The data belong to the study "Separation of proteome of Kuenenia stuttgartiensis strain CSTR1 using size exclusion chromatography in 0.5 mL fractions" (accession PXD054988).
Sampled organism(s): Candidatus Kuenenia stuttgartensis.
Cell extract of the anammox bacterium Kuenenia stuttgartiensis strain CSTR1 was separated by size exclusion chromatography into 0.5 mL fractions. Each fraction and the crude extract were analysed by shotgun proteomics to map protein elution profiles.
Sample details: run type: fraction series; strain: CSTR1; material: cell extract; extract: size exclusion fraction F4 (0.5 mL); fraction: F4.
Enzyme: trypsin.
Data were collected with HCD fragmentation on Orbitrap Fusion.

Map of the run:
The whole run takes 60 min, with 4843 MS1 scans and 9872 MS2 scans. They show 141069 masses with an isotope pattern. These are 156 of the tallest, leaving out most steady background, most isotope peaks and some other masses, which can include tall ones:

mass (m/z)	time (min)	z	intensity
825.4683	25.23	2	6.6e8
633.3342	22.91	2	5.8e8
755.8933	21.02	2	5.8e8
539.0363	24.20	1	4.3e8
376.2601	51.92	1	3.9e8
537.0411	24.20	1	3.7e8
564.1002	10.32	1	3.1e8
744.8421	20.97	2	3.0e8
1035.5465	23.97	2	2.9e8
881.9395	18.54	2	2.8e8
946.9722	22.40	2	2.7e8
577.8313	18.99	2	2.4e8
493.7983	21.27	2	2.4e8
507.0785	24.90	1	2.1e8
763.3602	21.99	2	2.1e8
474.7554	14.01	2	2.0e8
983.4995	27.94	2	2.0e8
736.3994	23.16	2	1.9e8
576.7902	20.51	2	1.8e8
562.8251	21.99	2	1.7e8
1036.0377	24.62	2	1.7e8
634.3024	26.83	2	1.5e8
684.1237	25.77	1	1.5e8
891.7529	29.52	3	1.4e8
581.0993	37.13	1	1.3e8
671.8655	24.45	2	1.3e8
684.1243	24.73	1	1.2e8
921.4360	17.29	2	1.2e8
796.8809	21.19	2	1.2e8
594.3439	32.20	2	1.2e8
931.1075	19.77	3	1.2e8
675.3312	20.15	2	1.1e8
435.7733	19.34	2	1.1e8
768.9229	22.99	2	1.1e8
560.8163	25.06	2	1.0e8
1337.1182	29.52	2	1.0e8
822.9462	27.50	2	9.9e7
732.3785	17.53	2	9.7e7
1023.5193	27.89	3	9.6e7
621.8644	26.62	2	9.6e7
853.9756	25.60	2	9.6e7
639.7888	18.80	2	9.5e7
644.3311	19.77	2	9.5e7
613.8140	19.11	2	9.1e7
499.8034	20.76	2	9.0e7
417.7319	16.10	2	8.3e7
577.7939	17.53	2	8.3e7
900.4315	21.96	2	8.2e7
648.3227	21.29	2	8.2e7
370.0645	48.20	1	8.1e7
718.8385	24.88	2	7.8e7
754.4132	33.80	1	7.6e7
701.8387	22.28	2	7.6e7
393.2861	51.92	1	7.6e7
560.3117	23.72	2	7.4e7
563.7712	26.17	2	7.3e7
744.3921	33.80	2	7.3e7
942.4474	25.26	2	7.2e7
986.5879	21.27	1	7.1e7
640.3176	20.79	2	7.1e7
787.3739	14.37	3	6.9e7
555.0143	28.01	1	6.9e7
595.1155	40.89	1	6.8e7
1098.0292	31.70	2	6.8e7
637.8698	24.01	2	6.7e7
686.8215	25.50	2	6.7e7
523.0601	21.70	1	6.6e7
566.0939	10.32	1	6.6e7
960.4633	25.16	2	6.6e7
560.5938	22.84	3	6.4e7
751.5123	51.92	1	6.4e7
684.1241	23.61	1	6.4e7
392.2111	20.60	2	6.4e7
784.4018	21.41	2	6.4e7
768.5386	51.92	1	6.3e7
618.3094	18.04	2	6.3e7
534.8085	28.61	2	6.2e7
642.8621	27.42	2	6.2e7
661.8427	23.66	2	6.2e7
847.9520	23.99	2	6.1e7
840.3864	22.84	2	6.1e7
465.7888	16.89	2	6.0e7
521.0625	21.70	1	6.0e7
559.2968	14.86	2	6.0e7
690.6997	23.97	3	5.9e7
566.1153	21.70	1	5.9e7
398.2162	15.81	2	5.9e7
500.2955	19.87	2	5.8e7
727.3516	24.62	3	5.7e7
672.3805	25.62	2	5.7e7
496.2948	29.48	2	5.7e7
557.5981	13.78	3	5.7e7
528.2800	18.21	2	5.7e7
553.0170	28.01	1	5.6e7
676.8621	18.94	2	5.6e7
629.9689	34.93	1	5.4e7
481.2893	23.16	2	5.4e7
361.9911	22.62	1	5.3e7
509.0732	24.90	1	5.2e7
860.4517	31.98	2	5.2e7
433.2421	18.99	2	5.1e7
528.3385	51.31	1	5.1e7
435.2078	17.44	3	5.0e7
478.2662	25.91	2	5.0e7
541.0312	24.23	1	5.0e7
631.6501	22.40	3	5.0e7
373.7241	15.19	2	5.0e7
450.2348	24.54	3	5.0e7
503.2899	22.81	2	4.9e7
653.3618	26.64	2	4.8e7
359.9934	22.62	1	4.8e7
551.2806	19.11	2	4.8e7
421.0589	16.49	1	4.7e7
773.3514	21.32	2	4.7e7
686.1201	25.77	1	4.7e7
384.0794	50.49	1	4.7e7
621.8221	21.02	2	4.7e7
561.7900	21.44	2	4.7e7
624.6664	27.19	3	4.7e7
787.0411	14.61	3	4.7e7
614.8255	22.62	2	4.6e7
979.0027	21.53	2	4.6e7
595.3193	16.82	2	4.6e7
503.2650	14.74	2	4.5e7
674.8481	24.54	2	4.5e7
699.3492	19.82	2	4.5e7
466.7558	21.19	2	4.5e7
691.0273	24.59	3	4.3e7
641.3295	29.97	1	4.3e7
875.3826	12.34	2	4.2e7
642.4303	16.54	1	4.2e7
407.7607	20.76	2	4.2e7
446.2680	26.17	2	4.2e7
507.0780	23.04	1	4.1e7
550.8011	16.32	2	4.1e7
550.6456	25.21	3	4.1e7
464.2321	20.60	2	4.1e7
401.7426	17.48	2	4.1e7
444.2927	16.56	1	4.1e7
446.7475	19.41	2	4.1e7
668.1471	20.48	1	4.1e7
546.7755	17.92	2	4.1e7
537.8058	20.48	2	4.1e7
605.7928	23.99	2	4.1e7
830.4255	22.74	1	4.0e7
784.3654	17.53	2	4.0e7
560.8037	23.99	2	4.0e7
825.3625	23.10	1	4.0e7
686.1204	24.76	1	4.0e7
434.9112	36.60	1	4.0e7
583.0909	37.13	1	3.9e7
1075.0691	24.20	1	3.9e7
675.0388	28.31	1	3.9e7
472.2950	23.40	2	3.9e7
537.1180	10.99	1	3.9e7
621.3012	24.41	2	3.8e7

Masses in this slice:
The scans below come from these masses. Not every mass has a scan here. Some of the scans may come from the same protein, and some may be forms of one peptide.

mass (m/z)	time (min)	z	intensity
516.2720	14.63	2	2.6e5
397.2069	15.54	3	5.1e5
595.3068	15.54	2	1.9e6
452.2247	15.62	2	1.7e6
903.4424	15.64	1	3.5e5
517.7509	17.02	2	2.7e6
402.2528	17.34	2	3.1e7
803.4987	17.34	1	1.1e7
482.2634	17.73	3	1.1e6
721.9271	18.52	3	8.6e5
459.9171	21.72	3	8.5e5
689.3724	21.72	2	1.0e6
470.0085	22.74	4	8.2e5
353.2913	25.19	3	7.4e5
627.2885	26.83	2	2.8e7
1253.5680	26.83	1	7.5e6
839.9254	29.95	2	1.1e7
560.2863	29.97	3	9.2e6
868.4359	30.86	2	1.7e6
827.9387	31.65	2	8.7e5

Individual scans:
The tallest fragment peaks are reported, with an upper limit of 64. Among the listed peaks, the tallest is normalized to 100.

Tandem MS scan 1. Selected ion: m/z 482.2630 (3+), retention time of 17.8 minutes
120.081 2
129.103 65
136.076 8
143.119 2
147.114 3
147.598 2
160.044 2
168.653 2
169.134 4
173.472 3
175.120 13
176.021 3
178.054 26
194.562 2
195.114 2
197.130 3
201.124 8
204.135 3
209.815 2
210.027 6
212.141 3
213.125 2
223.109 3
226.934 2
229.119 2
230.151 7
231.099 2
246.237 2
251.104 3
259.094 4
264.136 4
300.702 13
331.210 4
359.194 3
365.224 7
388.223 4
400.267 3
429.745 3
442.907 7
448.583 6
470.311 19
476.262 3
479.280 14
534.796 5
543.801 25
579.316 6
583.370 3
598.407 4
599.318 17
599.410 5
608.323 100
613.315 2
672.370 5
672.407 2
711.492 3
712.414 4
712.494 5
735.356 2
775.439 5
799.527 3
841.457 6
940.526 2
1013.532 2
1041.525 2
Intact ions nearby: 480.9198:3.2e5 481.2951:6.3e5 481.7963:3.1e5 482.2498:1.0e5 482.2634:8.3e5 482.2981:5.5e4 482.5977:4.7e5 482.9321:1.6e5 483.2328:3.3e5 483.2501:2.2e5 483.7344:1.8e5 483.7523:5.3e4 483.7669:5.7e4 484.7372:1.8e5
Marked peaks: y1 (175.120); y3 (331.210); y5++ (300.702); y6++ (365.224); y7++ (429.745); y8++ (479.280); y9++ (543.801); y10++ (608.323); y11++ (672.370); y11+++ (448.583); b2 (230.151); b3 (359.194); y5-NH3 (583.370); y6-NH3 (712.414); y7-NH3 (841.457); y8-NH3 (940.526); y9-H2O++ (534.796); y10-H2O++ (599.318); b2-H2O (212.141); b2-NH3 (213.125); prec-H2O+++ (476.262); internal EV-CO (201.124); internal EV (229.119); internal EE-CO (231.099); internal EE (259.094)
Top candidate: TKEEVEELRGVR [high]
From: Small ribosomal subunit protein uS5 (rpsE, Q1Q159, Kuenenia stuttgartiensis)

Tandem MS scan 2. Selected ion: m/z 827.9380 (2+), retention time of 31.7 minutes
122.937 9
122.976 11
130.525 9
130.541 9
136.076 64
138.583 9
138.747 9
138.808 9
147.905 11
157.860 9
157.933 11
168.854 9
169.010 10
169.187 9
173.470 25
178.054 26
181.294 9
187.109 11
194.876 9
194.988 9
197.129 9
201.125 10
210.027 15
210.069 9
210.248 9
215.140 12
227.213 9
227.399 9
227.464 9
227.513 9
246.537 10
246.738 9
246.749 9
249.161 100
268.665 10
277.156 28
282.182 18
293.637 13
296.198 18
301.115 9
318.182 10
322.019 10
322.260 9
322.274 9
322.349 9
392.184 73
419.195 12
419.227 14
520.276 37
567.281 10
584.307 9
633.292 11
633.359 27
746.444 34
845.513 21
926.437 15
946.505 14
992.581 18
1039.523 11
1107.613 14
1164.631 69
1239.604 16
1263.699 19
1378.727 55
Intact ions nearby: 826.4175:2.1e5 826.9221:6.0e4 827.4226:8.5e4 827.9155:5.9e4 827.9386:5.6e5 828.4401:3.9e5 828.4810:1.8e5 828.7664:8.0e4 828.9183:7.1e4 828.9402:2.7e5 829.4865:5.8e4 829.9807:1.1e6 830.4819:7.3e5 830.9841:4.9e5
Marked peaks: y4 (419.227); y5 (520.276); y6 (633.359); y7 (746.444); y8 (845.513); y9 (992.581); y10 (1107.613); y11 (1164.631); y12 (1263.699); y13 (1378.727); b2 (277.156); b3 (392.184); a2 (249.161); internal IT-H2O (197.129); internal IT (215.140); internal VGDF (419.195); Imm-Y (136.076)
Top candidate: YIDVGDFVIITNASK [high]
From: Large ribosomal subunit protein uL13 (rplM, Q1Q7L6, Kuenenia stuttgartiensis)

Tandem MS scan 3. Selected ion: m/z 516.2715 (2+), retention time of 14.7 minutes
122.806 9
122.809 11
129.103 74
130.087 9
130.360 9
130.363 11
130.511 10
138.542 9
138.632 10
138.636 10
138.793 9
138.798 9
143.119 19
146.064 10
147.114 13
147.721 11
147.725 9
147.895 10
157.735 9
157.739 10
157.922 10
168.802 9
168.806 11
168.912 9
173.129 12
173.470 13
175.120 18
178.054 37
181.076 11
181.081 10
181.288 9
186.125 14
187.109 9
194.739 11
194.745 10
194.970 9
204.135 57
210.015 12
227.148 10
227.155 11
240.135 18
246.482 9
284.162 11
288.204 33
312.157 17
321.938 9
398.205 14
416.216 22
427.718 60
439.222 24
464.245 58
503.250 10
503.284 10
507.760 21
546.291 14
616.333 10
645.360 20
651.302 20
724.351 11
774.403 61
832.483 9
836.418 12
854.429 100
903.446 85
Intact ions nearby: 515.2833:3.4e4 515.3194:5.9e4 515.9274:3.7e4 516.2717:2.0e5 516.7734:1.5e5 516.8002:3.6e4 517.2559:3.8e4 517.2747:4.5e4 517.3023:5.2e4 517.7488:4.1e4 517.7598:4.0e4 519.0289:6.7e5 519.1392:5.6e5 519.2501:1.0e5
Marked peaks: y1 (175.120); y2 (288.204); y4 (546.291); y5 (645.360); y6 (774.403); y7 (903.446); b2-H2O (240.135); prec-NH3++ (507.760)
Top candidate: KEEVEELR [high]
From: Small ribosomal subunit protein uS5 (rpsE, Q1Q159, Kuenenia stuttgartiensis)

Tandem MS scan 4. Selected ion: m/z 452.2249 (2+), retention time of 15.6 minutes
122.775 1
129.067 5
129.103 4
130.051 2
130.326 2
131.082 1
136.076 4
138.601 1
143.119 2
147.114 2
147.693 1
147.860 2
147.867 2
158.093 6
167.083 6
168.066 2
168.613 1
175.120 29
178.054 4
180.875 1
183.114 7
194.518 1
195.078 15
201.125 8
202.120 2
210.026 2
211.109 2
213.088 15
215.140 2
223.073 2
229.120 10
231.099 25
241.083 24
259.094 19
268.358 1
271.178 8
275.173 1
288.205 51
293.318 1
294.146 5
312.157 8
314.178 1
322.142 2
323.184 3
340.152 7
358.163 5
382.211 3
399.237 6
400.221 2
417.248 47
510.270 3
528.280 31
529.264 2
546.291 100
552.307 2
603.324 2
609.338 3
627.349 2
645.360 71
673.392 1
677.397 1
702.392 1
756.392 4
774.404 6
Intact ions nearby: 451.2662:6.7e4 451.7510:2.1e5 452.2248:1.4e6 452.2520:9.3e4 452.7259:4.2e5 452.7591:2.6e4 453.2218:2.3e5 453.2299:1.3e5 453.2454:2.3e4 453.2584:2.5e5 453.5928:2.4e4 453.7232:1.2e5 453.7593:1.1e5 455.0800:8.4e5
Relative to scan 3, this peptide measures about 128.09 Da lighter. Recurring here: that scan's y1, y2, y4, y5 and y6.
Marked peaks: y1 (175.120); y2 (288.205); y3 (417.248); y4 (546.291); y5 (645.360); y5++ (323.184); y6 (774.404); b2 (259.094); b3 (358.163); y1-NH3 (158.093); y2-NH3 (271.178); y3-H2O (399.237); y3-NH3 (400.221); y4-H2O (528.280); y4-NH3 (529.264); y5-H2O (627.349); y5-H2O++ (314.178); y6-H2O (756.392); b2-H2O (241.083); b3-H2O (340.152); a2 (231.099); internal EV-CO (201.125); internal EV-H2O (211.109); internal EV (229.120)
Top candidate: EEVEELR [high]
From: Small ribosomal subunit protein uS5 (rpsE, Q1Q159, Kuenenia stuttgartiensis)

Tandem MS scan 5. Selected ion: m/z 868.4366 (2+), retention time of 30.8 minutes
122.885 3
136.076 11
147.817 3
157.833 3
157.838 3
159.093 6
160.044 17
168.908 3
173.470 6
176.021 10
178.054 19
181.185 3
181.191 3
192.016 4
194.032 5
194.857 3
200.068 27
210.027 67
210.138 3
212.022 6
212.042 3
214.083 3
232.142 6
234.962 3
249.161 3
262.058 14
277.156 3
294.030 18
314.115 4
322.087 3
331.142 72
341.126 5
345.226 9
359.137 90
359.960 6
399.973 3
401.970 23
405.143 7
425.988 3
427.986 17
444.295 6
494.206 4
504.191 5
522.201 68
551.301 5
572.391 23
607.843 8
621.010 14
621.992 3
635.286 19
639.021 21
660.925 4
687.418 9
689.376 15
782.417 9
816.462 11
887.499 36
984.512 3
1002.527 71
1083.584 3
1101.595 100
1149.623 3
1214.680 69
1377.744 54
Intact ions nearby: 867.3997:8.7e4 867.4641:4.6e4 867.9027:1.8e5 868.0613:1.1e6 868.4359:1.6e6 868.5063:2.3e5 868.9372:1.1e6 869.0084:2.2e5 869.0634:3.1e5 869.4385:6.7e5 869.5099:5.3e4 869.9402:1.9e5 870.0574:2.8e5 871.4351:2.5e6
Marked peaks: y2 (232.142); y3 (345.226); y4 (444.295); y5 (572.391); y6 (687.418); y7 (816.462); y8 (887.499); y9 (1002.527); y10 (1101.595); y10++ (551.301); y11 (1214.680); y11++ (607.843); y12 (1377.744); y12++ (689.376); y13++ (782.417); b2 (359.137); b3 (522.201); b4 (635.286); y9-H2O (984.512); y10-H2O (1083.584); b2-H2O (341.126); b3-H2O (504.191); a2 (331.142); a3 (494.206); internal YI-CO (249.161); internal YI (277.156); Imm-Y (136.076); Imm-W (159.093)
Top candidate: (+57.02)-DWYIVDAEDKVLGR [low]; D(+57.02)WYIVDAEDKVLGR [very low]
Too few site-determining ions to place the modification firmly.
From: Large ribosomal subunit protein uL13 (rplM, Q1Q7L6, Kuenenia stuttgartiensis)

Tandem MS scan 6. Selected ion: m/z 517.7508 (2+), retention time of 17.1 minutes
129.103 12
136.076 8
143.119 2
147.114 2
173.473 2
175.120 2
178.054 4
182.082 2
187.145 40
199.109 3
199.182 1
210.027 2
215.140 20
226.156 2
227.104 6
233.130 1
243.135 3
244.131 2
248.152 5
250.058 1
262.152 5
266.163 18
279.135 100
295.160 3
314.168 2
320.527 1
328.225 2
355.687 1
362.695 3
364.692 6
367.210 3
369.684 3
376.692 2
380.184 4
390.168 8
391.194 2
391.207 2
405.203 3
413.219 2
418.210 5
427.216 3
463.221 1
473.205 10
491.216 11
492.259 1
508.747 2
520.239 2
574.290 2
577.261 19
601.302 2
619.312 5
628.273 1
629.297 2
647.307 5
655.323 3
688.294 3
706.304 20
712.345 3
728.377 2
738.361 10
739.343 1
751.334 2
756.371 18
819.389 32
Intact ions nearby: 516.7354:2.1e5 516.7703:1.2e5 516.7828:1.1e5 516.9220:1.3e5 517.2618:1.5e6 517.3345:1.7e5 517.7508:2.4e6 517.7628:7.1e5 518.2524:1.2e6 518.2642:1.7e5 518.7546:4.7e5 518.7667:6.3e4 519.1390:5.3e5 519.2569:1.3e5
Marked peaks: y1 (182.082); y2 (279.135); y3 (380.184); b2 (266.163); b4 (492.259); b5 (655.323); b6 (756.371); b7++ (427.216); y6-H2O (751.334); b2-H2O (248.152); b6-H2O (738.361); b6-NH3 (739.343); b6-H2O++ (369.684); b7-H2O++ (418.210); a6 (728.377); prec-H2O++ (508.747); internal TP (199.109); internal KP (226.156); internal PE (227.104); internal PEY (390.168); internal PEYT (491.216); Imm-Y (136.076)
Top candidate: HKPEYTPY [fairly high]
From: Large ribosomal subunit protein uL13 (rplM, Q1Q7L6, Kuenenia stuttgartiensis)

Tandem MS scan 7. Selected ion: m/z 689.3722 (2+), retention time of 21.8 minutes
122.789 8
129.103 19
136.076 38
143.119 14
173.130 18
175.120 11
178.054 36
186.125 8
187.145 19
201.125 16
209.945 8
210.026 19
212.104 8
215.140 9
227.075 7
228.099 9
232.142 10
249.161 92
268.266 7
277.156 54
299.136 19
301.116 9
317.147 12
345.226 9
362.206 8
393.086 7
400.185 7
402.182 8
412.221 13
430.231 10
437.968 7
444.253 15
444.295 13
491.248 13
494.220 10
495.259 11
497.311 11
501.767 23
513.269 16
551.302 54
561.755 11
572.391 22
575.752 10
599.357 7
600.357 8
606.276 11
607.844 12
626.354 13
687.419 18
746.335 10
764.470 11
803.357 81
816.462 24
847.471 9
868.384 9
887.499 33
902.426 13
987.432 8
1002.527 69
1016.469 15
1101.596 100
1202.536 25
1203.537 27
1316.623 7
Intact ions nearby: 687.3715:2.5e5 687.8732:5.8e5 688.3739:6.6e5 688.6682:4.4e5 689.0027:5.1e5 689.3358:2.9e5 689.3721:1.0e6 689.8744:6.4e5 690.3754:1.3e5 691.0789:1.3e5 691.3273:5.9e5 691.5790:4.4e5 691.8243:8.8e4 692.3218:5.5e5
Marked peaks: y1 (175.120); y2 (232.142); y3 (345.226); y4 (444.295); y5 (572.391); y6 (687.419); y7 (816.462); y8 (887.499); y8++ (444.253); y9 (1002.527); y9++ (501.767); y10 (1101.596); y10++ (551.302); y11++ (607.844); b2 (277.156); b4 (491.248); a2 (249.161); Imm-Y (136.076)
Top candidate: YIVDAEDKVLGR [high]
From: Large ribosomal subunit protein uL13 (rplM, Q1Q7L6, Kuenenia stuttgartiensis)

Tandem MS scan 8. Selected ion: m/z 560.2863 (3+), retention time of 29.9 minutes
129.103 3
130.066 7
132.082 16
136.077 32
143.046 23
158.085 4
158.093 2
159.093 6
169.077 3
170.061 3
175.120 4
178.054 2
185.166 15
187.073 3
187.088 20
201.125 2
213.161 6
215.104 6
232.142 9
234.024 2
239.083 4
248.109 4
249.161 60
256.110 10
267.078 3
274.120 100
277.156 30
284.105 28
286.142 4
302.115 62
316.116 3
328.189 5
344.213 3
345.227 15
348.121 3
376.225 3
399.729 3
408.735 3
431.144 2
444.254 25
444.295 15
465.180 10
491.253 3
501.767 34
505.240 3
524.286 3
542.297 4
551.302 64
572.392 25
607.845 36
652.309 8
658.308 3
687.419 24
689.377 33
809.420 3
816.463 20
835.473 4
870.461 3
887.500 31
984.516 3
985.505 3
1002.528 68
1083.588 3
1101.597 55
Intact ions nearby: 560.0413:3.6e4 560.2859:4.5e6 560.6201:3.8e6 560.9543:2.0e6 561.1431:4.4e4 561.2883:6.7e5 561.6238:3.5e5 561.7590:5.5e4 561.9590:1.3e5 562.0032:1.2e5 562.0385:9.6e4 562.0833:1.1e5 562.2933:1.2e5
Compared with scan 7, this peptide measures about 301.11 Da heavier. Shared peaks include that scan's y7, y8, y8++, y9, y9++, y10, y10++ and y11++.
Marked peaks: y1 (175.120); y2 (232.142); y3 (345.227); y4 (444.295); y5 (572.392); y6 (687.419); y6++ (344.213); y7 (816.463); y7++ (408.735); y8 (887.500); y8++ (444.254); y9 (1002.528); y9++ (501.767); y10 (1101.597); y10++ (551.302); y11++ (607.845); y12++ (689.377); b2 (302.115); b3 (465.180); y1-NH3 (158.093); y7-H2O++ (399.729); y9-H2O (984.516); y9-NH3 (985.505); y10-H2O (1083.588); y10-H2O++ (542.297); b2-H2O (284.105); a2 (274.120); internal IV-CO (185.166); internal DA (187.073); internal IV (213.161); internal VD (215.104); internal YI-CO (249.161); internal YI (277.156); internal VDA (286.142); internal DAE (316.116); internal IVD (328.189); internal YIV (376.225); internal DAED (431.144); internal YIVD (491.253); Imm-Y (136.077); Imm-W (159.093)
Top candidate: DWYIVDAEDKVLGR [high]
From: Large ribosomal subunit protein uL13 (rplM, Q1Q7L6, Kuenenia stuttgartiensis)

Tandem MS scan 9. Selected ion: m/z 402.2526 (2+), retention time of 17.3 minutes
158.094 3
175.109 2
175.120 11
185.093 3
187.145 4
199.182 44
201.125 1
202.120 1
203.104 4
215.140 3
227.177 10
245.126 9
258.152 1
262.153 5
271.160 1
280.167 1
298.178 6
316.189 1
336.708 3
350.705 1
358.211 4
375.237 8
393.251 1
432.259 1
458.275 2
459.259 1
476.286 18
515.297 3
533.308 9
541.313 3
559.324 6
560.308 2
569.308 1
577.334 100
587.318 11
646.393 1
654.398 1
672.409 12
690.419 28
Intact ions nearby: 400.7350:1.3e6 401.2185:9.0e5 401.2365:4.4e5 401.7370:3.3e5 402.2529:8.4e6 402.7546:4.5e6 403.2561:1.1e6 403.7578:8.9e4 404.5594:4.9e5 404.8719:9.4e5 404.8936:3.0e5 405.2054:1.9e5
Marked peaks: y1 (175.120); y2 (262.153); y3 (375.237); y4 (476.286); y5 (577.334); y6 (690.419); b2 (227.177); y1-NH3 (158.094); y2-NH3 (245.126); y3-NH3 (358.211); y4-H2O (458.275); y4-NH3 (459.259); y5-H2O (559.324); y5-NH3 (560.308); y5-H2O++ (280.167); y6-H2O (672.409); y6-H2O++ (336.708); a2 (199.182); prec-H2O++ (393.251); internal TT-CO (175.109); internal TT-H2O (185.093); internal LT-CO (187.145); internal IS (201.125); internal TT (203.104); internal LT (215.140); internal LTT-H2O (298.178); internal LTT (316.189)
Top candidate: ILTTISR [high]
From: Large ribosomal subunit protein uL13 (rplM, Q1Q7L6, Kuenenia stuttgartiensis)

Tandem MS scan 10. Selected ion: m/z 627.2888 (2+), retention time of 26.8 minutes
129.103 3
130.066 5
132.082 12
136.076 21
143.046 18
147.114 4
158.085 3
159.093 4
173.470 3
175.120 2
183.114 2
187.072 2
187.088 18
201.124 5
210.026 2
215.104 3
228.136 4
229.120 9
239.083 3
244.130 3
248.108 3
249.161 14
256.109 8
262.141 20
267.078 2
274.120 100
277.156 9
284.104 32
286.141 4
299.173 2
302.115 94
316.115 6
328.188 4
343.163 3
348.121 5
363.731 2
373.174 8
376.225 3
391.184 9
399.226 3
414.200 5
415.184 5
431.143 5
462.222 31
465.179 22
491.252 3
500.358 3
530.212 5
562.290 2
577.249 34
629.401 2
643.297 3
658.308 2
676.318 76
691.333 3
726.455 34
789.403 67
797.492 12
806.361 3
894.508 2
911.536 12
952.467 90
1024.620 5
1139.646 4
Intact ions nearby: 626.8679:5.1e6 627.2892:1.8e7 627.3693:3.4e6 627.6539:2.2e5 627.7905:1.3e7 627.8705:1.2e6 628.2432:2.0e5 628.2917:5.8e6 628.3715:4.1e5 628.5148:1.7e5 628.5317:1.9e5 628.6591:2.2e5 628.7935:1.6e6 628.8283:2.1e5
Relative to scan 8, this peptide measures about 425.27 Da lighter. The peaks in common include scan 8's b2 and b3. Shifted by that mass: that scan's y5 to 147.114 (y1 here), y6 to 262.141 (y2 here), y7 to 391.184 (y3 here), y8 to 462.222 (y4 here), y9 to 577.249 (y5 here).
Marked peaks: y1 (147.114); y2 (262.141); y3 (391.184); y4 (462.222); y5 (577.249); y6 (676.318); y7 (789.403); y8 (952.467); b2 (302.115); b3 (465.179); y1-H2O (129.103); y2-H2O (244.130); y3-H2O (373.174); y6-H2O (658.308); b2-H2O (284.104); a2 (274.120); internal DA (187.072); internal VD (215.104); internal YI-CO (249.161); internal YI (277.156); internal VDA (286.141); internal DAE (316.115); internal IVD (328.188); internal YIV (376.225); internal IVDA (399.226); internal VDAE (415.184); internal DAED (431.143); internal YIVD (491.252); Imm-Y (136.076); Imm-W (159.093)
Top candidate: DWYIVDAEDK [high]
From: Large ribosomal subunit protein uL13 (rplM, Q1Q7L6, Kuenenia stuttgartiensis)

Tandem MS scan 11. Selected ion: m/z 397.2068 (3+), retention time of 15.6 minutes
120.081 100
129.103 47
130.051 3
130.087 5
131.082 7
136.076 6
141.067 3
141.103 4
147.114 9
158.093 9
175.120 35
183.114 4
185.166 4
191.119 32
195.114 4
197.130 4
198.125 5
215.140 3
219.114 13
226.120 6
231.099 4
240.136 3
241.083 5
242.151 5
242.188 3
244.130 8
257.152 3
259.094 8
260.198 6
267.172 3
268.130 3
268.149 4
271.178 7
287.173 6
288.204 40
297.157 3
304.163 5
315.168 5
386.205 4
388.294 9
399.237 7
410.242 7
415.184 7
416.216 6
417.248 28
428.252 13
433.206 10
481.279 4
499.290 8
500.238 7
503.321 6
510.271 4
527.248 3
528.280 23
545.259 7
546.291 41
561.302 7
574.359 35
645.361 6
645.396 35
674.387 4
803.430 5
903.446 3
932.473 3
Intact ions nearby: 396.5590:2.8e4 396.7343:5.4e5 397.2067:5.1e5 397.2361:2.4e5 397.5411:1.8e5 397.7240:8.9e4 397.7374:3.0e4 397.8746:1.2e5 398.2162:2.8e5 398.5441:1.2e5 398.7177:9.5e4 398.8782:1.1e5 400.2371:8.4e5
Relative to scan 3, this peptide measures about 158.07 Da heavier. Recurring here: scan 3's y1, y2, y4, y5 and y7.
Marked peaks: y1 (175.120); y2 (288.204); y3 (417.248); y4 (546.291); y5 (645.361); y7 (903.446); b2 (287.173); b3 (416.216); b4 (545.259); y1-NH3 (158.093); y2-NH3 (271.178); y3-H2O (399.237); y4-H2O (528.280); b4-H2O (527.248); a1 (131.082)
Top candidate: (+57.02)-TKEEVEELR [medium]
From: Small ribosomal subunit protein uS5 (rpsE, Q1Q159, Kuenenia stuttgartiensis), if the peptide is right

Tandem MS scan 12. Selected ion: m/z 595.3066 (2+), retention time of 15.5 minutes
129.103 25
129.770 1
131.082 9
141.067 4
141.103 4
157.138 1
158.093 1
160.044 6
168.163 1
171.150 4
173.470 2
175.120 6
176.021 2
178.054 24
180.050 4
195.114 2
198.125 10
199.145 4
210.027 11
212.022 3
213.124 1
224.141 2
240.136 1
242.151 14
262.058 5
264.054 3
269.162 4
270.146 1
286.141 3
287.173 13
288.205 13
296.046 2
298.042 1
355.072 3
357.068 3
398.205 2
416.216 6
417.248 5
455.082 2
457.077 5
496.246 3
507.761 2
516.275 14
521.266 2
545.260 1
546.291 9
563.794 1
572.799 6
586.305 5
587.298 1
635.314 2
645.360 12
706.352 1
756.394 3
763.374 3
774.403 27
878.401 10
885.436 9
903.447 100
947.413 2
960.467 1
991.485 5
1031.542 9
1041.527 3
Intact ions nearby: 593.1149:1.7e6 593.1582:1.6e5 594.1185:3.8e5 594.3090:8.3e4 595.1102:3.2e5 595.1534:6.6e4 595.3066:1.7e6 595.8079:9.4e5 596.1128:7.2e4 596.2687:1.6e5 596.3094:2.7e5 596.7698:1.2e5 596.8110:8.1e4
Compared with scan 3, this peptide measures about 158.07 Da heavier. The peaks in common include that scan's y1, y2, y4, y5, y6 and y7.
Marked peaks: y1 (175.120); y2 (288.205); y3 (417.248); y4 (546.291); y5 (645.360); y6 (774.403); y7 (903.447); y8 (1031.542); y8++ (516.275); b2 (287.173); b3 (416.216); b4 (545.260); y1-NH3 (158.093); y6-H2O (756.394); y7-H2O (885.436); y8-NH3++ (507.761); b2-H2O (269.162); b2-NH3 (270.146); b3-H2O (398.205); a1 (131.082); prec-H2O++ (586.305)
Top candidate: (+57.02)-TKEEVEELR [fairly high]
From: Small ribosomal subunit protein uS5 (rpsE, Q1Q159, Kuenenia stuttgartiensis)

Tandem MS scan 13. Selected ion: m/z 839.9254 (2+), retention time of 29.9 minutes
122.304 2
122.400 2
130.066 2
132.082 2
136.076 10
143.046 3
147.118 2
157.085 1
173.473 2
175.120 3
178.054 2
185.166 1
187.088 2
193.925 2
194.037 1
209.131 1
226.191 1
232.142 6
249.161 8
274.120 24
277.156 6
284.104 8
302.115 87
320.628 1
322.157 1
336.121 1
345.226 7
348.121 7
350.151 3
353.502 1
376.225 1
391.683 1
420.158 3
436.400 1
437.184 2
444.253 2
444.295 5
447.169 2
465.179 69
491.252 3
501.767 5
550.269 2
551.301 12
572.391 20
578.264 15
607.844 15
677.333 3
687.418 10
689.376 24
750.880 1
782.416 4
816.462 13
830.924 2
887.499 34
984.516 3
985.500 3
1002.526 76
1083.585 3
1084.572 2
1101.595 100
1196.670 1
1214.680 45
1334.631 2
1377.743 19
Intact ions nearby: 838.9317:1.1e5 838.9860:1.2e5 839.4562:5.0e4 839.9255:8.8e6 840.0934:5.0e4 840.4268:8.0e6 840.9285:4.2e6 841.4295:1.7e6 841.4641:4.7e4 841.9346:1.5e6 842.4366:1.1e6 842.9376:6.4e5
The same neutral mass as scan 8, at another charge and at about the same time. The peaks in common include scan 8's y8, y8++, y9, y9++, y10, y10++, y11++ and y12++.
Marked peaks: y1 (175.120); y2 (232.142); y3 (345.226); y4 (444.295); y5 (572.391); y6 (687.418); y7 (816.462); y8 (887.499); y8++ (444.253); y9 (1002.526); y9++ (501.767); y10 (1101.595); y10++ (551.301); y11 (1214.680); y11++ (607.844); y12 (1377.743); y12++ (689.376); y13++ (782.416); b2 (302.115); b3 (465.179); b4 (578.264); b5 (677.333); b11 (1334.631); y9-H2O (984.516); y9-NH3 (985.500); y10-H2O (1083.585); y10-NH3 (1084.572); y11-H2O (1196.670); b2-H2O (284.104); b3-H2O (447.169); a2 (274.120); a3 (437.184); a4 (550.269); prec-H2O++ (830.924); internal YI-CO (249.161); internal YI (277.156); internal WY-CO (322.157); internal WY (350.151); internal YIV (376.225); internal YIVD (491.252); Imm-Y (136.076)
Top candidate: DWYIVDAEDKVLGR [high]
From: Large ribosomal subunit protein uL13 (rplM, Q1Q7L6, Kuenenia stuttgartiensis)

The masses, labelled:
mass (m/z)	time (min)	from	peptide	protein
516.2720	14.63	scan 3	KEEVEELR	rpsE
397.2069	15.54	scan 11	(+57.02)-TKEEVEELR (uncertain)	rpsE, if the peptide is right
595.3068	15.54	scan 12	(+57.02)-TKEEVEELR	rpsE
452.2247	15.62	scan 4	EEVEELR	rpsE
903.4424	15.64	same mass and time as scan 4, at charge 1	EEVEELR	rpsE
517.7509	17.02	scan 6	HKPEYTPY	rplM
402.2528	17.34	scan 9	ILTTISR	rplM
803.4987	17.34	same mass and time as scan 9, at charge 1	ILTTISR	rplM
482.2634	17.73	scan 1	TKEEVEELRGVR	rpsE
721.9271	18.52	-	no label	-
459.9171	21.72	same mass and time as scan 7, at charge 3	YIVDAEDKVLGR	rplM
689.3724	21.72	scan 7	YIVDAEDKVLGR	rplM
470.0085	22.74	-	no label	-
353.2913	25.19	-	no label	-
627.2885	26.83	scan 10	DWYIVDAEDK	rplM
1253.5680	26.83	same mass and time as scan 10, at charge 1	DWYIVDAEDK	rplM
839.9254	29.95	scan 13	DWYIVDAEDKVLGR	rplM
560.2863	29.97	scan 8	DWYIVDAEDKVLGR	rplM
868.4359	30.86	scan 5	(+57.02)-DWYIVDAEDKVLGR (site uncertain)	rplM
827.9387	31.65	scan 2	YIDVGDFVIITNASK	rplM

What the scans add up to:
- Scans 1, 3, 4 and 12: 4 peptides of Small ribosomal subunit protein uS5 (rpsE, Q1Q159, Kuenenia stuttgartiensis). These scans cover residues 148-159 of its 161 residues. Scan 11 may belong here too.
- Scans 2, 5, 6, 7, 8, 9, 10 and 13: 6 peptides of Large ribosomal subunit protein uL13 (rplM, Q1Q7L6, Kuenenia stuttgartiensis). These scans cover residues 14-34 and 40-61 of its 144 residues.